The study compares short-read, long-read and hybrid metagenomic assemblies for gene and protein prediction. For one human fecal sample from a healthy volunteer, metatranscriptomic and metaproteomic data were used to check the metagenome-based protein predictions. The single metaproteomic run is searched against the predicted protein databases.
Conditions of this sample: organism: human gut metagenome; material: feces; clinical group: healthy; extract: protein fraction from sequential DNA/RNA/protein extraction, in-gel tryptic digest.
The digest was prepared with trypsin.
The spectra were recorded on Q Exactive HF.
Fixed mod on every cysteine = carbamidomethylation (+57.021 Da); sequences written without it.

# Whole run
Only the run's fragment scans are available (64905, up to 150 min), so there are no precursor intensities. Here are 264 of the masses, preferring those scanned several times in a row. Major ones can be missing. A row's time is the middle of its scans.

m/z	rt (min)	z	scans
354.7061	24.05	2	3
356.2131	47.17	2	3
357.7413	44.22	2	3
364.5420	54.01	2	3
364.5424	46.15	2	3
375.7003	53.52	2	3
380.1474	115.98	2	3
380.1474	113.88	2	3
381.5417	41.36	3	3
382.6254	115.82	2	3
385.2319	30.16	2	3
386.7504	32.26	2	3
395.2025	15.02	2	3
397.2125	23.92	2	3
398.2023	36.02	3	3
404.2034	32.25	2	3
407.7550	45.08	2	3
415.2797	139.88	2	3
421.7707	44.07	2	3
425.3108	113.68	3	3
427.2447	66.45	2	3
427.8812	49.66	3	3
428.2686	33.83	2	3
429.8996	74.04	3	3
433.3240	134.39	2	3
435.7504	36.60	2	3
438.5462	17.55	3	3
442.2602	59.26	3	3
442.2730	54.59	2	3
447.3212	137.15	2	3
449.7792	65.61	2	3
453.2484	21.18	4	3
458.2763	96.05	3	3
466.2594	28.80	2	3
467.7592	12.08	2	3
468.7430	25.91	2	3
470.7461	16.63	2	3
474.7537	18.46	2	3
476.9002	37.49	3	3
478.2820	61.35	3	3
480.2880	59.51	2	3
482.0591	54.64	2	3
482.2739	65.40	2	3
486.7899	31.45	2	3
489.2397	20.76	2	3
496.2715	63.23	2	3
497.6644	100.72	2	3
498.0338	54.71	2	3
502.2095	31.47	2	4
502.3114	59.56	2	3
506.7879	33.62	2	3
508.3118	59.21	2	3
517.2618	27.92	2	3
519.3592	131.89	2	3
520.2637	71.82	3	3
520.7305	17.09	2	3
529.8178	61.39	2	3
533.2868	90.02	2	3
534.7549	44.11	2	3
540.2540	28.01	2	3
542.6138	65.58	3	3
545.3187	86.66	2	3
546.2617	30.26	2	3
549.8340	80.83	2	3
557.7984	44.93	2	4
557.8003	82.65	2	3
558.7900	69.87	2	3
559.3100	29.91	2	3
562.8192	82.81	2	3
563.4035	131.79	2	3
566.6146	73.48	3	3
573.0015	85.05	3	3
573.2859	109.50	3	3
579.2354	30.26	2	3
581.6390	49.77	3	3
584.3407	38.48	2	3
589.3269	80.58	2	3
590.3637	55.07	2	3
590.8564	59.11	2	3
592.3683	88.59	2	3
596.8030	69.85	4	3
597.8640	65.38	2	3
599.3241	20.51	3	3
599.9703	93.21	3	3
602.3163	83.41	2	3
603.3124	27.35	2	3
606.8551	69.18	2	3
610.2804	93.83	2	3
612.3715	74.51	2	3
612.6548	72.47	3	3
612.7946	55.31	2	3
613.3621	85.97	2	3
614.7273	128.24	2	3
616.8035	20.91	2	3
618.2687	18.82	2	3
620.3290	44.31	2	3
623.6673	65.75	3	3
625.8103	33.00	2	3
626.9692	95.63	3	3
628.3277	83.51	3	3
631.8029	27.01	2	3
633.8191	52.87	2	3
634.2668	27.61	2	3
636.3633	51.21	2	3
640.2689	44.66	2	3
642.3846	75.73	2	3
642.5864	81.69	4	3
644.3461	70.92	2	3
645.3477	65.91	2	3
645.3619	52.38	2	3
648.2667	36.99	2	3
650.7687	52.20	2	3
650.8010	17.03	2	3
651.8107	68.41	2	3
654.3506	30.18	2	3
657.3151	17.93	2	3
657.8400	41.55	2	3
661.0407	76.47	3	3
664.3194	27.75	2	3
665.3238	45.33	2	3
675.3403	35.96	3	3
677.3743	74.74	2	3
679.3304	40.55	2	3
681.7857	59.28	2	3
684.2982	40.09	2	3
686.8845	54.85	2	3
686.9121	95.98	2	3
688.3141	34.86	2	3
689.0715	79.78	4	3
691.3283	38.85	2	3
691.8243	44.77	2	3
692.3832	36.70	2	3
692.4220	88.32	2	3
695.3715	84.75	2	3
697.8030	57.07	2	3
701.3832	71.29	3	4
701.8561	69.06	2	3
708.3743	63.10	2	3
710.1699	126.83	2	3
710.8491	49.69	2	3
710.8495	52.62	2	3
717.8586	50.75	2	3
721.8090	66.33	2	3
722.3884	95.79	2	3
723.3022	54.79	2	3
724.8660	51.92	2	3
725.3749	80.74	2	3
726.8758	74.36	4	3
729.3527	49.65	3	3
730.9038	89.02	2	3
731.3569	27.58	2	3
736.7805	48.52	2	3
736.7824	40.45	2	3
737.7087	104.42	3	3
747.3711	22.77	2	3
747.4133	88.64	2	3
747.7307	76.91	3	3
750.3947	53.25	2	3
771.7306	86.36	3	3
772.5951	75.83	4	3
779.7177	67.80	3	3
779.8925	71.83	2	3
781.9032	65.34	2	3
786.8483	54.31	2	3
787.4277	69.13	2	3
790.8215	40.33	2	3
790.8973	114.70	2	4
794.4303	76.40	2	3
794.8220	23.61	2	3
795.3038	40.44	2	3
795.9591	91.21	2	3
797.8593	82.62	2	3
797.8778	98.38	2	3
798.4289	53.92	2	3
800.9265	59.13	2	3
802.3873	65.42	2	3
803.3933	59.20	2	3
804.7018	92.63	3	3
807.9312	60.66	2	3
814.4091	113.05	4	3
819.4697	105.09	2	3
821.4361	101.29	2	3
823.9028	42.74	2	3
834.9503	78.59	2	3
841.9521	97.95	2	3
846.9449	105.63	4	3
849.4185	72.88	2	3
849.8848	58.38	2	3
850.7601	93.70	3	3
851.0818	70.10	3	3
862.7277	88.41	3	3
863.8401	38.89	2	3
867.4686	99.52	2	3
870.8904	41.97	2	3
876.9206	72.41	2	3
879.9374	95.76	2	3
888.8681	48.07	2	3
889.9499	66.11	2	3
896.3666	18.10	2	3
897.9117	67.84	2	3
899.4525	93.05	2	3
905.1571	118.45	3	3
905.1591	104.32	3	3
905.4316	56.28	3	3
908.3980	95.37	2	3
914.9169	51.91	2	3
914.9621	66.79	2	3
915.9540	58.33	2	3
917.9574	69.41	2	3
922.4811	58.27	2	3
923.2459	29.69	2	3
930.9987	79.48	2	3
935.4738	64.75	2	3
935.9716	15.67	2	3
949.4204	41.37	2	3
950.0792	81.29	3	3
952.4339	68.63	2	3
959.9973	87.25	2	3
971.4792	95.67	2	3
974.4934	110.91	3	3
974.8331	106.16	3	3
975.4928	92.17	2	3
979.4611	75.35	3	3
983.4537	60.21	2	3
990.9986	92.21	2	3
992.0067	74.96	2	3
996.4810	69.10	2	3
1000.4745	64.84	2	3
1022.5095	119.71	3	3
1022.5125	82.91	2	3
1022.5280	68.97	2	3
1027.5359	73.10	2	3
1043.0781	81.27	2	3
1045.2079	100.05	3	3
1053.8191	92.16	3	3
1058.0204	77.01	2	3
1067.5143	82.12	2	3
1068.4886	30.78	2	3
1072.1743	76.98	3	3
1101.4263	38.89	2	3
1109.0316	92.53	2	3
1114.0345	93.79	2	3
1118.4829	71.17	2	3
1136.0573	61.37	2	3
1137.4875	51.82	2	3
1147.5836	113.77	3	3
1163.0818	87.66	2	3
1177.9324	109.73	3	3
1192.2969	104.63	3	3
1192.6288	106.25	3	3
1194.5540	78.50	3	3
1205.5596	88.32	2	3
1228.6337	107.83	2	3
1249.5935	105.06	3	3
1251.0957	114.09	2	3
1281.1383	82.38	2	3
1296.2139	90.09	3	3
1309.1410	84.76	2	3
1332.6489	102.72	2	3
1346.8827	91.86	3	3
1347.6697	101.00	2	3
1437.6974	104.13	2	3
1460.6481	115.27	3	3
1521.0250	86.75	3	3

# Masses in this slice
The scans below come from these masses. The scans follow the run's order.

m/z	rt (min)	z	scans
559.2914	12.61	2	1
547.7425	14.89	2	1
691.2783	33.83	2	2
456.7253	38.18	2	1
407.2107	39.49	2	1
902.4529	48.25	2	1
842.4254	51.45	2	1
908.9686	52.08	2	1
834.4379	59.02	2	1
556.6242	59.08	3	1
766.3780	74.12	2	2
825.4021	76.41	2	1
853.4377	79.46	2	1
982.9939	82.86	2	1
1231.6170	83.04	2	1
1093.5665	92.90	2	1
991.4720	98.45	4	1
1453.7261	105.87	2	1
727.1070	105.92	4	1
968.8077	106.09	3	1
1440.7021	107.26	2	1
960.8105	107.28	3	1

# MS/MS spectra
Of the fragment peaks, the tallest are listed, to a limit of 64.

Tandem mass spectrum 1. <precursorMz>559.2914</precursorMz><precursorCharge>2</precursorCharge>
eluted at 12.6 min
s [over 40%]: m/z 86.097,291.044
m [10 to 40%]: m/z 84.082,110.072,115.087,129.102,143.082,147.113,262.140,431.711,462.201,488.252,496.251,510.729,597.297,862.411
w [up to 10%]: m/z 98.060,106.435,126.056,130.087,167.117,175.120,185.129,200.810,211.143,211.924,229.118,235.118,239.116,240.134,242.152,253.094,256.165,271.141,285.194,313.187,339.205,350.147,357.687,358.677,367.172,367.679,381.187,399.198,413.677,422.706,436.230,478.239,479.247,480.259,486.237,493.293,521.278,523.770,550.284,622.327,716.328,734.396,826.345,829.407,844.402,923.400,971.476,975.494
Sequence: AALGAHTPHDK
How sure: 99%
Runners-up: none
Fragment annotation: immonium K-NH3 (84.08); immonium L/I (86.10); immonium H (110.07); a2 (115.09); y1-H2O (129.10); y1-NH3 (130.09); b2 (143.08); y1 (147.11); AL internal (185.13); PH internal (235.12); HT internal (239.12); HD internal (253.09); b3 (256.17); y2 (262.14); b4 (313.19); PHD internal (350.15); y6-H2O(2+) (358.68); GAHT internal (367.17); y6(2+) (367.68); y3-H2O (381.19); y3 (399.20); y8-H2O(2+) (422.71); y8(2+) (431.71); y4-H2O (478.24); y9-H2O(2+) (479.25); b10(2+) (486.24); y9(2+) (488.25); y4 (496.25); b6 (521.28); y10(2+) (523.77); parent-H2O(2+) (550.28); y5 (597.30); b7 (622.33); y8-H2O (844.40); y8 (862.41); b10 (971.48); y9 (975.49)

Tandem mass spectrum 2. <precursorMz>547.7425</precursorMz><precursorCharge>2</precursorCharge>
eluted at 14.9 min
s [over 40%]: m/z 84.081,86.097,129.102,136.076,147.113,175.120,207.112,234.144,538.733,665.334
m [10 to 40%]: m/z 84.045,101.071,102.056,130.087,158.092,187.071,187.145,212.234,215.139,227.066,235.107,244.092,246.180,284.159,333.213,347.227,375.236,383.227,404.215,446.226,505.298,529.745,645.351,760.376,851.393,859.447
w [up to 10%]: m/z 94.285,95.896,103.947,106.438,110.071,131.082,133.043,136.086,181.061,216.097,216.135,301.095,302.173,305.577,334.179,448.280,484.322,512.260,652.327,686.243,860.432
Sequence: QDGECGTLSK
How sure: 98%
Runners-up: none
Fragment annotation: immonium E-H2O (84.05); immonium K-NH3 (84.08); immonium L/I (86.10); a1 (101.07); immonium E (102.06); y1-H2O (129.10); y1-NH3 (130.09); immonium C(cam) (133.04); y1 (147.11); a2 (216.10); y2-H2O (216.14); b2-NH3 (227.07); y2 (234.14); b2 (244.09); TLS-H2O internal (284.16); TLS internal (302.17); y3 (347.23); y4 (448.28); y5 (505.30); parent-H2O(2+) (538.73); y6 (665.33); y8 (851.39)

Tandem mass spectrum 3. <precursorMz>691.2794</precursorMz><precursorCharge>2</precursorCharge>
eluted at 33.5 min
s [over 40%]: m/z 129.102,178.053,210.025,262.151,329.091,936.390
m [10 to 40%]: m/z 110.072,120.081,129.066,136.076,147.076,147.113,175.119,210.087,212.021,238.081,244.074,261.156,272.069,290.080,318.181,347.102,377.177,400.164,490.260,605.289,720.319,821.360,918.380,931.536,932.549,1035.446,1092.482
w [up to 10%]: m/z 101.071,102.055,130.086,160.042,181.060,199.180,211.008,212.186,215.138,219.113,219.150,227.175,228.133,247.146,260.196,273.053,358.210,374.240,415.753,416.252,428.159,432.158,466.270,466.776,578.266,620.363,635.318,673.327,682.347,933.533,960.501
Sequence: ECGVDTDDLDSR
How sure: 99%
Runners-up: none
Fragment annotation: a1 (102.06); y1 (175.12); y2 (262.15); b2-H2O (272.07); b2 (290.08); b3-H2O (329.09); b3 (347.10); y3 (377.18); b4-H2O (428.16); CGVD internal (432.16); y4 (490.26); y5 (605.29); y6 (720.32); y7 (821.36); y8-H2O (918.38); y8 (936.39); y10 (1092.48)

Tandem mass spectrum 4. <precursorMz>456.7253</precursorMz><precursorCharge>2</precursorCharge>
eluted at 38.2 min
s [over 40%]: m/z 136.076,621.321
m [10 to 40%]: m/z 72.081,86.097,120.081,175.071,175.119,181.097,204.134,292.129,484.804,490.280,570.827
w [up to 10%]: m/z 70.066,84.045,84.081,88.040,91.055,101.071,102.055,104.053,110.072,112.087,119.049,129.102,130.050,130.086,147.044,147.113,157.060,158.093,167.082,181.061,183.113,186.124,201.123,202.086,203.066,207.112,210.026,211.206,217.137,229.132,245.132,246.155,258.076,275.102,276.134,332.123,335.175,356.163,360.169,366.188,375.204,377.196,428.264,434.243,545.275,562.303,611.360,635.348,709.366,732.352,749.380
Sequence: YQMIMAR
How sure: 99%
Runners-up: none
Fragment annotation: immonium Q-NH3 (84.05); immonium L/I (86.10); immonium Q (101.07); immonium M (104.05); immonium R-NH3 (112.09); immonium Y (136.08); y1-NH3 (158.09); y1 (175.12); MI-CO internal (217.14); y2-NH3 (229.13); MI internal (245.13); y2 (246.16); b2-NH3 (275.10); b2 (292.13); y3-NH3 (360.17); y3 (377.20); y4 (490.28); y5 (621.32); y6-NH3 (732.35); y6 (749.38)

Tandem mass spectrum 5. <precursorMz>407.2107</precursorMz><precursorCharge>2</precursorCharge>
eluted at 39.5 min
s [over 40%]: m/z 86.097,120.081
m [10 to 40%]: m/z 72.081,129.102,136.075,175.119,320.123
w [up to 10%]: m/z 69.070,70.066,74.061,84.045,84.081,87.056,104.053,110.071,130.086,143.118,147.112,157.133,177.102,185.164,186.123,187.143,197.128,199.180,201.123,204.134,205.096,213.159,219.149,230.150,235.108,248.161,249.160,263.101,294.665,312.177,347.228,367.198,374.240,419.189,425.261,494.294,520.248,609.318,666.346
Sequence: FGDFVTK
How sure: 99%
Runners-up: none
Fragment annotation: immonium V (72.08); immonium T (74.06); immonium K-NH3 (84.08); immonium F (120.08); y1-H2O (129.10); y1-NH3 (130.09); y1 (147.11); a2 (177.10); VT internal (201.12); b2 (205.10); y2-H2O (230.15); DF-CO internal (235.11); y2 (248.16); DF internal (263.10); b3 (320.12); y3 (347.23); GDFV internal (419.19); y4 (494.29); y5 (609.32); y6 (666.35)

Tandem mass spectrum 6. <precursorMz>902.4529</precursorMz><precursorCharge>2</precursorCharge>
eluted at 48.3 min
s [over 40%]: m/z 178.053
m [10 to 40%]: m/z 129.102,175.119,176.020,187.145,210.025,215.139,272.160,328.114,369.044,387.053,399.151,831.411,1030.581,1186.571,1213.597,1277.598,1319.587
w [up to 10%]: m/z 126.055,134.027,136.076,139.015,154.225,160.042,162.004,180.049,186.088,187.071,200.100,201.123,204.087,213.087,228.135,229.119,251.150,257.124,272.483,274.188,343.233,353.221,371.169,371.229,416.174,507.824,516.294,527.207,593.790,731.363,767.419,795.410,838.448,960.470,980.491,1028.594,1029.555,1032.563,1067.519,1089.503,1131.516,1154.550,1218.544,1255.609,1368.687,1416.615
Sequence: TIGVLTSGGDAPGM(ox)NAAVR picked at isotope +1
How sure: 75%
Runners-up: TIGVLTSGGDAPAMNAATR picked at isotope +1 (10%)
Fragment annotation, taking the likeliest candidate: y1 (175.12); a2 (187.15); b2 (215.14); NAA internal (257.12); b3 (272.16); y2 (274.19); a4 (343.23); b4-H2O (353.22); b4 (371.23); y8-CH4SO (767.42); y8 (831.41); y9-CH4SO (838.45); y12-CH4SO (1067.52); y12 (1131.52); y13-CH4SO (1154.55); y13 (1218.54); b14-H2O (1255.61); y14 (1319.59); y15-CH4SO (1368.69)

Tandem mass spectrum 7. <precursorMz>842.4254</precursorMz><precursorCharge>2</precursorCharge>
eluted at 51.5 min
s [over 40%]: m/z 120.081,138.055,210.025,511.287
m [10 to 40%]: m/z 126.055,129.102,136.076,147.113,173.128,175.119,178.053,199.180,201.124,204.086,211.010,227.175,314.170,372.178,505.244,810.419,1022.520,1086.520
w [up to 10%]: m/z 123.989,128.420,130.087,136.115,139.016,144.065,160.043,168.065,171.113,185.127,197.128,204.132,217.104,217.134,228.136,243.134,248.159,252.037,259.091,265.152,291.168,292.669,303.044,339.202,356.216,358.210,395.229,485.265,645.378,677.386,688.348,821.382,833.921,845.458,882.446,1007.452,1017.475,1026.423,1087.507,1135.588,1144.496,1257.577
Sequence: ILEELGM(ox)TKEEFTK
How sure: 90%
Runners-up: none
Fragment annotation: immonium F (120.08); y1-H2O (129.10); y1-NH3 (130.09); y1 (147.11); a2 (199.18); b2 (227.18); y2 (248.16); b3 (356.22); LEE internal (372.18); y3 (395.23); b4 (485.27); parent-NH3(2+) (833.92); y7 (882.45); y9-CH4SO (1022.52); y9 (1086.52)

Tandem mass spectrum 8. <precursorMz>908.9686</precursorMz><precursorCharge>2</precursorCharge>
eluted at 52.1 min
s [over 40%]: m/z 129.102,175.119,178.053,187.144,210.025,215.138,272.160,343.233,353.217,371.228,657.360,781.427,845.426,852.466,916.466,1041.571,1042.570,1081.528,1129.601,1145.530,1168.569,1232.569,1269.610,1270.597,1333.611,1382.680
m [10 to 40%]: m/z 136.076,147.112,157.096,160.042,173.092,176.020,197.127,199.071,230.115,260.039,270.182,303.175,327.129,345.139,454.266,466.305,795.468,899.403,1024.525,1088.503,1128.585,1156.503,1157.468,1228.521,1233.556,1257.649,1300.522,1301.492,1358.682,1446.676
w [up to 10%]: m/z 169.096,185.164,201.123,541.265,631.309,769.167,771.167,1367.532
Sequence: TIGVLTSGGDAPGM(ox)NAAIR
How sure: 90%
Runners-up: none
Fragment annotation: y1 (175.12); a2 (187.14); b2-H2O (197.13); b2 (215.14); IGV internal (270.18); b3 (272.16); a4 (343.23); b4-H2O (353.22); b4 (371.23); b5-H2O (466.31); y8-CH4SO (781.43); y8 (845.43); y9-CH4SO (852.47); y9 (916.47); y12-CH4SO (1081.53); y11 (1088.50); y12 (1145.53); y13-CH4SO (1168.57); y13 (1232.57); y14-CH4SO (1269.61); y14 (1333.61); y15 (1446.68)

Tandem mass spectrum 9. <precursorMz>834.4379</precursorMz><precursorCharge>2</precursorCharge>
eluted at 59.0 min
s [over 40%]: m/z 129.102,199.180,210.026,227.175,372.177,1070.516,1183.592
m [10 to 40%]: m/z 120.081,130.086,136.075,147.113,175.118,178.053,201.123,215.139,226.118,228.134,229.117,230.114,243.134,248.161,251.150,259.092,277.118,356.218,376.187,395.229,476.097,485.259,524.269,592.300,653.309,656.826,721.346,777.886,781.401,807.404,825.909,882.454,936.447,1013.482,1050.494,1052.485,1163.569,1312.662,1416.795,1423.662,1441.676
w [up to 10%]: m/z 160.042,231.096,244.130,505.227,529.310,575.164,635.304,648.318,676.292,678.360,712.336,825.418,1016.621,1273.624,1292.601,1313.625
Relative to scan 7, the neutral mass is about 15.97 Da lighter. Shared peaks include scan 7's b2, b3, b4, y1, y2, y3 and y7.
Sequence: ILEELGMTKEEFTK
How sure: 90%
Runners-up: none
Fragment annotation: immonium F (120.08); y1-H2O (129.10); y1-NH3 (130.09); y1 (147.11); a2 (199.18); LE-CO internal (215.14); b2 (227.18); EE-CO internal (231.10); LE internal (243.13); y2 (248.16); EE internal (259.09); EF internal (277.12); b3 (356.22); LEE internal (372.18); y3 (395.23); b4 (485.26); y4 (524.27); y10(2+) (592.30); y5-H2O (635.30); y11-NH3(2+) (648.32); y5 (653.31); y11(2+) (656.83); y12-H2O(2+) (712.34); y12(2+) (721.35); y13(2+) (777.89); y6 (781.40); parent-H2O(2+) (825.42); parent-NH3(2+) (825.91); y7 (882.45); y8 (1013.48); y9 (1070.52); y10 (1183.59); b11 (1273.62); y11 (1312.66); y12-H2O (1423.66); y12 (1441.68)

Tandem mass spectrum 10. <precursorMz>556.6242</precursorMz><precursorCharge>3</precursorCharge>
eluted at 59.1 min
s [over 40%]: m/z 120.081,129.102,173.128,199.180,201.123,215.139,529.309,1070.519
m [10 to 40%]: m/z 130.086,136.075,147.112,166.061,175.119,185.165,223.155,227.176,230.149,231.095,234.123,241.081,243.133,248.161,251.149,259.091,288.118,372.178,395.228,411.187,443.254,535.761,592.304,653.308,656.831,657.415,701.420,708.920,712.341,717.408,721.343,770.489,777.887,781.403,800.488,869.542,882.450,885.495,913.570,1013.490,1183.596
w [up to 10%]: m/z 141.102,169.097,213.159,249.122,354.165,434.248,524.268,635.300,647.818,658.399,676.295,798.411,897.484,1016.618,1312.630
Same neutral mass as scan 9, at another charge and at about the same time. Shared peaks include scan 9's y7, y8, y9, y10, y10(2+), y11(2+), y12(2+) and y13(2+).
Sequence: ILEELGMTKEEFTK
How sure: 99%
Runners-up: none
Fragment annotation: immonium F (120.08); y1-H2O (129.10); y1-NH3 (130.09); y1 (147.11); a2 (199.18); LE-CO internal (215.14); b2 (227.18); y2-H2O (230.15); EE-CO internal (231.10); EE-H2O internal (241.08); LE internal (243.13); y2 (248.16); FT internal (249.12); EE internal (259.09); LEE-H2O internal (354.17); LEE internal (372.18); y3 (395.23); y4 (524.27); y9(2+) (535.76); y10(2+) (592.30); y5-H2O (635.30); y11-H2O(2+) (647.82); y5 (653.31); y11(2+) (656.83); y12-H2O(2+) (712.34); y12(2+) (721.34); y13(2+) (777.89); y6 (781.40); y7 (882.45); y8 (1013.49); y9 (1070.52); y10 (1183.60); y11 (1312.63)

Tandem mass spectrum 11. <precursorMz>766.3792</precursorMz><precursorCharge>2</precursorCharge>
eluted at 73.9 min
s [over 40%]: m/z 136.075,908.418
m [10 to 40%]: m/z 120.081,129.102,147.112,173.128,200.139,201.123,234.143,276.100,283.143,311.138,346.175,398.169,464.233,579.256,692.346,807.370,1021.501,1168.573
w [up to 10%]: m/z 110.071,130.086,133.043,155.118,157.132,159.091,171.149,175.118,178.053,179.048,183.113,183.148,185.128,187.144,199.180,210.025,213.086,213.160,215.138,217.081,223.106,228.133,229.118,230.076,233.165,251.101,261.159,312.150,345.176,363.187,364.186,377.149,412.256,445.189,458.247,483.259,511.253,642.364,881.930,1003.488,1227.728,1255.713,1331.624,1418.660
Sequence: LSEN(deam)TEKVTNPGNK
How sure: 60%
Runners-up: none
Fragment annotation: y1-H2O (129.10); y1-NH3 (130.09); y1 (147.11); a2 (173.13); b2-H2O (183.11); b2 (201.12); y2 (261.16); b3-H2O (312.15); b4 (445.19); b9 (1003.49); y12 (1331.62); y13 (1418.66)

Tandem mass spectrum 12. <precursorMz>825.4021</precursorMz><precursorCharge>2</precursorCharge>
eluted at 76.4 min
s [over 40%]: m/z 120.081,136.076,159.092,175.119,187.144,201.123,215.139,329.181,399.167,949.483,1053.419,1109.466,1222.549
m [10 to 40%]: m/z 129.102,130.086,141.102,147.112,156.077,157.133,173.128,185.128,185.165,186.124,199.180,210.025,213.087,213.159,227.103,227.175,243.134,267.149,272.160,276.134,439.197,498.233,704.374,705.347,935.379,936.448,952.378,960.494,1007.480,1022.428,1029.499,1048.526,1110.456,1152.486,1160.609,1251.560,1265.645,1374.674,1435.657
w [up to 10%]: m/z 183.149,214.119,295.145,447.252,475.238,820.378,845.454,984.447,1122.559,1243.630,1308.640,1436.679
Sequence: no peptide assigned

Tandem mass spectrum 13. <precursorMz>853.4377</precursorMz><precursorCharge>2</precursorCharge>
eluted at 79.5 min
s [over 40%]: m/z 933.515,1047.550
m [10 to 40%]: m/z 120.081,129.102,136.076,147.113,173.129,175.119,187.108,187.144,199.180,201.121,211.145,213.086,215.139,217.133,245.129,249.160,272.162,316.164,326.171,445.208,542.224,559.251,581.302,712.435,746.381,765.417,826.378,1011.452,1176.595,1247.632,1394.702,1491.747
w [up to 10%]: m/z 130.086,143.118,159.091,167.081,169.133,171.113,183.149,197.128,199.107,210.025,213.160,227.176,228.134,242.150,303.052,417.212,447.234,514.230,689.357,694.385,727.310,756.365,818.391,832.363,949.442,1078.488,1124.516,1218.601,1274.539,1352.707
Sequence: DVPFAENPAAIYAATR
How sure: 90%
Runners-up: none
Fragment annotation: immonium F (120.08); immonium Y (136.08); VP-CO internal (169.13); y1 (175.12); a2 (187.11); VP internal (197.13); PF-CO internal (217.13); PF internal (245.13); PFA internal (316.16); PFAE internal (445.21); PFAEN internal (559.25); y5 (581.30); y6 (694.39); y14(2+) (746.38); y7 (765.42); y9 (933.52); y10 (1047.55); y11 (1176.60); y12 (1247.63); y13 (1394.70); y14 (1491.75)

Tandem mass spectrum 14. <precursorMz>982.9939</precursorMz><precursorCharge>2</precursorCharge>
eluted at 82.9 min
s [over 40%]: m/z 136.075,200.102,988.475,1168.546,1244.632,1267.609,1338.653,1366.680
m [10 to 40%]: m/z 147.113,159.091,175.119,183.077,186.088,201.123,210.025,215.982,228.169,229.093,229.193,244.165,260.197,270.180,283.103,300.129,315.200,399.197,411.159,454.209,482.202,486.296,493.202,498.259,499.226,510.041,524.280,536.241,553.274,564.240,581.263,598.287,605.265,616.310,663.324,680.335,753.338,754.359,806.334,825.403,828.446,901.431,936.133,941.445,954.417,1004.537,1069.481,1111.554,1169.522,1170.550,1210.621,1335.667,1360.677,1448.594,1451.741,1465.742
Sequence: AQNNAVVVVEDFSFEAPK picked at isotope +1
How sure: 99%
Runners-up: none
Fragment annotation: y1 (147.11); b2-NH3 (183.08); b2 (200.10); y2 (244.17); AVV internal (270.18); NNA internal (300.13); y3 (315.20); NNAV internal (399.20); b4-NH3 (411.16); b5-NH3 (482.20); b5 (499.23); b6-NH3 (581.26); b6 (598.29); b7-NH3 (680.34); y7 (825.40); y9 (1069.48); y10 (1168.55); y11 (1267.61); y12 (1366.68); y13 (1465.74)

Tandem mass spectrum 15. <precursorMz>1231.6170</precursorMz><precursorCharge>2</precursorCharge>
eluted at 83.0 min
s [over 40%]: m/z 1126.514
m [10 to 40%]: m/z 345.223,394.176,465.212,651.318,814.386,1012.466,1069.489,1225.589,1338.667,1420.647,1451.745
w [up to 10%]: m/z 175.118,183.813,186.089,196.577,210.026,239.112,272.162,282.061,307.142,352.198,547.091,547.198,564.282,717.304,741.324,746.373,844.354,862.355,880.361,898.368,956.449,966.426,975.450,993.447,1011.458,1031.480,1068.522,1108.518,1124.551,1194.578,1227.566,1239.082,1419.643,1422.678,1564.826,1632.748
Sequence: GITSSSSDYILLVGGPTYSVASCK
How sure: 90%
Runners-up: none
Fragment annotation: b3 (272.16); y2 (307.14); y3 (394.18); y4 (465.21); y5 (564.28); y6 (651.32); b8-H2O (717.30); y7 (814.39); b9-H2O (880.36); b9 (898.37); b10-H2O (993.45); b10 (1011.46); y9 (1012.47); y10 (1069.49); y11-H2O (1108.52); b11 (1124.55); y11 (1126.51); y23-NH3(2+) (1194.58); y12 (1225.59); y13 (1338.67); y14 (1451.75); y15 (1564.83)

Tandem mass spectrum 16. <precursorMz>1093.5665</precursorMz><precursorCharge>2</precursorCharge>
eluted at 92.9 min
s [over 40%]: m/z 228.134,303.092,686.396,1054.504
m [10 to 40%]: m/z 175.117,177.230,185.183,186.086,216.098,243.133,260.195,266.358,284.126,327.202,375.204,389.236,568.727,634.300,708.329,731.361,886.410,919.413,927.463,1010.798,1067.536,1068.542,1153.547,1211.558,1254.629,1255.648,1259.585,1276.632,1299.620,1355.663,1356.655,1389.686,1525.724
Sequence: GGIVFADAVTTVSNTYAEEIK picked at isotope +1
How sure: 90%
Runners-up: none
Fragment annotation: b3 (228.13); y2 (260.20); b4 (327.20); y3 (389.24); b8 (731.36); y9 (1054.50); y11 (1254.63); y12 (1355.66); y12 M+1 (1356.66)

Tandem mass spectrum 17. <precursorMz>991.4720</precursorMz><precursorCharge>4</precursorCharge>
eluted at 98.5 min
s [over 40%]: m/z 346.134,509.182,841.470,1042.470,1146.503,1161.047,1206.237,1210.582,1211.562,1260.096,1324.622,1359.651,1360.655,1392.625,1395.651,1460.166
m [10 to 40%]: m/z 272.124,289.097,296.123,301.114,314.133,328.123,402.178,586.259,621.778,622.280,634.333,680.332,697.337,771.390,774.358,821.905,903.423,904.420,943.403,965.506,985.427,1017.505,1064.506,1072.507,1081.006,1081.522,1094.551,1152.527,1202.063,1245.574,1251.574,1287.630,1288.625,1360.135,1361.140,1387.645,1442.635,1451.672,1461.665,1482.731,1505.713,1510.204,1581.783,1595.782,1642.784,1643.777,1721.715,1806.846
Sequence: SGNSPESLGNVEAAEVVCQNLYHLFVTCNHEGTLSK picked at isotope +2
How sure: 90%
Runners-up: none
Fragment annotation: SPE-H2O internal (296.12); SPE internal (314.13); b4-H2O (328.12); b4 (346.13); y6 (634.33); y7 (771.39); y19(3+) (774.36); y14(2+) (821.91); y15(2+) (903.42); b10 (943.40); b11 (1042.47); y18-NH3(2+) (1072.51); y18(2+) (1081.01); y10 (1146.50); y19-NH3(2+) (1152.53); y19(2+) (1161.05); y20-NH3(2+) (1202.06); y20(2+) (1210.58); y11 (1245.57); y21-NH3(2+) (1251.57); y21(2+) (1260.10); y22(2+) (1324.62); y23(2+) (1360.14); y12 (1392.63); y24(2+) (1395.65); b15 (1442.64); y25-NH3(2+) (1451.67); y25(2+) (1460.17); y13 (1505.71); y14 (1642.78); y14 M+1 (1643.78)

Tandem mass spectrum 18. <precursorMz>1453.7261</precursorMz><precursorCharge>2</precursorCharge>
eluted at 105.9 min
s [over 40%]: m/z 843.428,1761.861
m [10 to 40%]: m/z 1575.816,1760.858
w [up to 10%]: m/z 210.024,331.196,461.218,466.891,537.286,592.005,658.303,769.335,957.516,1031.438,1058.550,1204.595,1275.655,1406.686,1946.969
Sequence: GLTDAAECAAAIGEGLEAFTIPGSVAEQR picked at isotope +2
How sure: 60%
Runners-up: none
Fragment annotation: b7 (658.30); y8 (843.43); b11 (1031.44); y12 (1275.66); y17 (1760.86); y17 M+1 (1761.86)

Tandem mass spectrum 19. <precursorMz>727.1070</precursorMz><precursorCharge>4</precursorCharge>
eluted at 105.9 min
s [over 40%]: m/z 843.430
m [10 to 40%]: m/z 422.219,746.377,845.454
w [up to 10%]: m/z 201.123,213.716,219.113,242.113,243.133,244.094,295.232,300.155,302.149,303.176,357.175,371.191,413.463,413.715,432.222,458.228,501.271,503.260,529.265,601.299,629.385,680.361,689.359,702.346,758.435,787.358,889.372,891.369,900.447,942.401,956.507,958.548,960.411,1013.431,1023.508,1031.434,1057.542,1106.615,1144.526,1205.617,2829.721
Sequence: GLTDAAECAAAIGEGLEAFTIPGSVAEQR picked at isotope +1
How sure: 90%
Runners-up: none
Fragment annotation: AF internal (219.11); PGS internal (242.11); LE internal (243.13); GEG internal (244.09); IGE internal (300.16); y2 (303.18); IGEG internal (357.18); AIGE internal (371.19); y8(2+) (422.22); y3 (432.22); b5 (458.23); a6 (501.27); y4 (503.26); b6 (529.27); y6 (689.36); y7 (746.38); y8 (843.43); b9 (889.37); b10-H2O (942.40); y9 (956.51); b10 (960.41); b11-H2O (1013.43); b11 (1031.43); b12 (1144.53)

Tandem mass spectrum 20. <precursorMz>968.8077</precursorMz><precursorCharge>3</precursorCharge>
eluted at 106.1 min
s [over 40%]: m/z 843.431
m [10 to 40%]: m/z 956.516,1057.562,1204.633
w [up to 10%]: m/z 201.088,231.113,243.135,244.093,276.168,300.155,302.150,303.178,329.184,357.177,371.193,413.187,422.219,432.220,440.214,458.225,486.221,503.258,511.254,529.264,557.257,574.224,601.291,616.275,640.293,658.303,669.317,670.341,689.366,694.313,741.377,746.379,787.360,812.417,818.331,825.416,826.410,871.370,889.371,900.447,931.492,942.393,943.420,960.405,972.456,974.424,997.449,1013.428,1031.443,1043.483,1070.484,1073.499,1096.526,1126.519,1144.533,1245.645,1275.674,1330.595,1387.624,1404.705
Sequence: GLTDAAECAAAIGEGLEAFTIPGSVAEQR
How sure: 99%
Runners-up: none
Fragment annotation: AE internal (201.09); LE internal (243.14); GEG internal (244.09); IGE internal (300.16); y2 (303.18); IGEG internal (357.18); AIGE internal (371.19); y8(2+) (422.22); y3 (432.22); b5-H2O (440.21); b5 (458.23); y4 (503.26); b6-H2O (511.25); b6 (529.26); b7-H2O (640.29); b7 (658.30); y7 (746.38); b8 (818.33); y8-H2O (825.42); y8-NH3 (826.41); y8 (843.43); b9-H2O (871.37); b9 (889.37); b10-H2O (942.39); y9 (956.52); b10 (960.41); b11-H2O (1013.43); b11 (1031.44); y10 (1057.56); b12-H2O (1126.52); b12 (1144.53); y11 (1204.63); y12 (1275.67); b14 (1330.60); b15 (1387.62); y13 (1404.71)

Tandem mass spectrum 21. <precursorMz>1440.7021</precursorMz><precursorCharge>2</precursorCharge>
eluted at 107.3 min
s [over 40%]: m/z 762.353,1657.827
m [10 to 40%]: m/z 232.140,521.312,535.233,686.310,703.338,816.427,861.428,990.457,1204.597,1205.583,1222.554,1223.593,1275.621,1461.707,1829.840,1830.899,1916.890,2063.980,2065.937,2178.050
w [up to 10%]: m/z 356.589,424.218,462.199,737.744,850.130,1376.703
Sequence: IPSYNQLFSGDPVWATLEVGGIGMDGR picked at isotope +1
How sure: 90%
Runners-up: none
Fragment annotation: y2 (232.14); PSYN internal (462.20); y5 (535.23); b6-NH3 (686.31); b6 (703.34); y8 (762.35); b7 (816.43); y9 (861.43); y10 (990.46); y12 (1204.60); b11 (1222.55); y13 (1275.62); y14 (1461.71); y16 (1657.83); y19 (1916.89); y20 (2063.98)

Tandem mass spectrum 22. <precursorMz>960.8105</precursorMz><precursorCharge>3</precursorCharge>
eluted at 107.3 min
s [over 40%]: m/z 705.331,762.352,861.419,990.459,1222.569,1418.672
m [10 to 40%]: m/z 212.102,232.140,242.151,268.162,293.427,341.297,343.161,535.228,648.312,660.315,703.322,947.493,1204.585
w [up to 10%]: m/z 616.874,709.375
Sequence: IPSYNQLFSGDPVWATLEVGGIGMDGR picked at isotope +1
How sure: 90%
Runners-up: none
Fragment annotation: y2 (232.14); QL internal (242.15); EVGG internal (343.16); y5 (535.23); y6 (648.31); y7 (705.33); y8 (762.35); y9 (861.42); y10 (990.46); y12 (1204.59); b11 (1222.57); b13 (1418.67)

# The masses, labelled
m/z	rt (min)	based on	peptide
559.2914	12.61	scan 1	AALGAHTPHDK
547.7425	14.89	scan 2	QDGECGTLSK
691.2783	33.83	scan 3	ECGVDTDDLDSR
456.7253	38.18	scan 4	YQMIMAR
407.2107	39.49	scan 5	FGDFVTK
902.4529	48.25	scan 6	TIGVLTSGGDAPGM(ox)NAAVR picked at isotope +1 (uncertain)
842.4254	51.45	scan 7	ILEELGM(ox)TKEEFTK
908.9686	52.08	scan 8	TIGVLTSGGDAPGM(ox)NAAIR
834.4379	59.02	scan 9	ILEELGMTKEEFTK
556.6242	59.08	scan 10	ILEELGMTKEEFTK
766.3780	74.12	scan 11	LSEN(deam)TEKVTNPGNK (uncertain)
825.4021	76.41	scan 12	no label
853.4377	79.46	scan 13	DVPFAENPAAIYAATR
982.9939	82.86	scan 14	AQNNAVVVVEDFSFEAPK picked at isotope +1
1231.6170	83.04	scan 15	GITSSSSDYILLVGGPTYSVASCK
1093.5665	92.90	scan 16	GGIVFADAVTTVSNTYAEEIK picked at isotope +1
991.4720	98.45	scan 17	SGNSPESLGNVEAAEVVCQNLYHLFVTCNHEGTLSK picked at isotope +2
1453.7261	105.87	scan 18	GLTDAAECAAAIGEGLEAFTIPGSVAEQR picked at isotope +2 (uncertain)
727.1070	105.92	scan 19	GLTDAAECAAAIGEGLEAFTIPGSVAEQR picked at isotope +1
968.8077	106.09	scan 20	GLTDAAECAAAIGEGLEAFTIPGSVAEQR
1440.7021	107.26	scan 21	IPSYNQLFSGDPVWATLEVGGIGMDGR picked at isotope +1
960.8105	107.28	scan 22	IPSYNQLFSGDPVWATLEVGGIGMDGR picked at isotope +1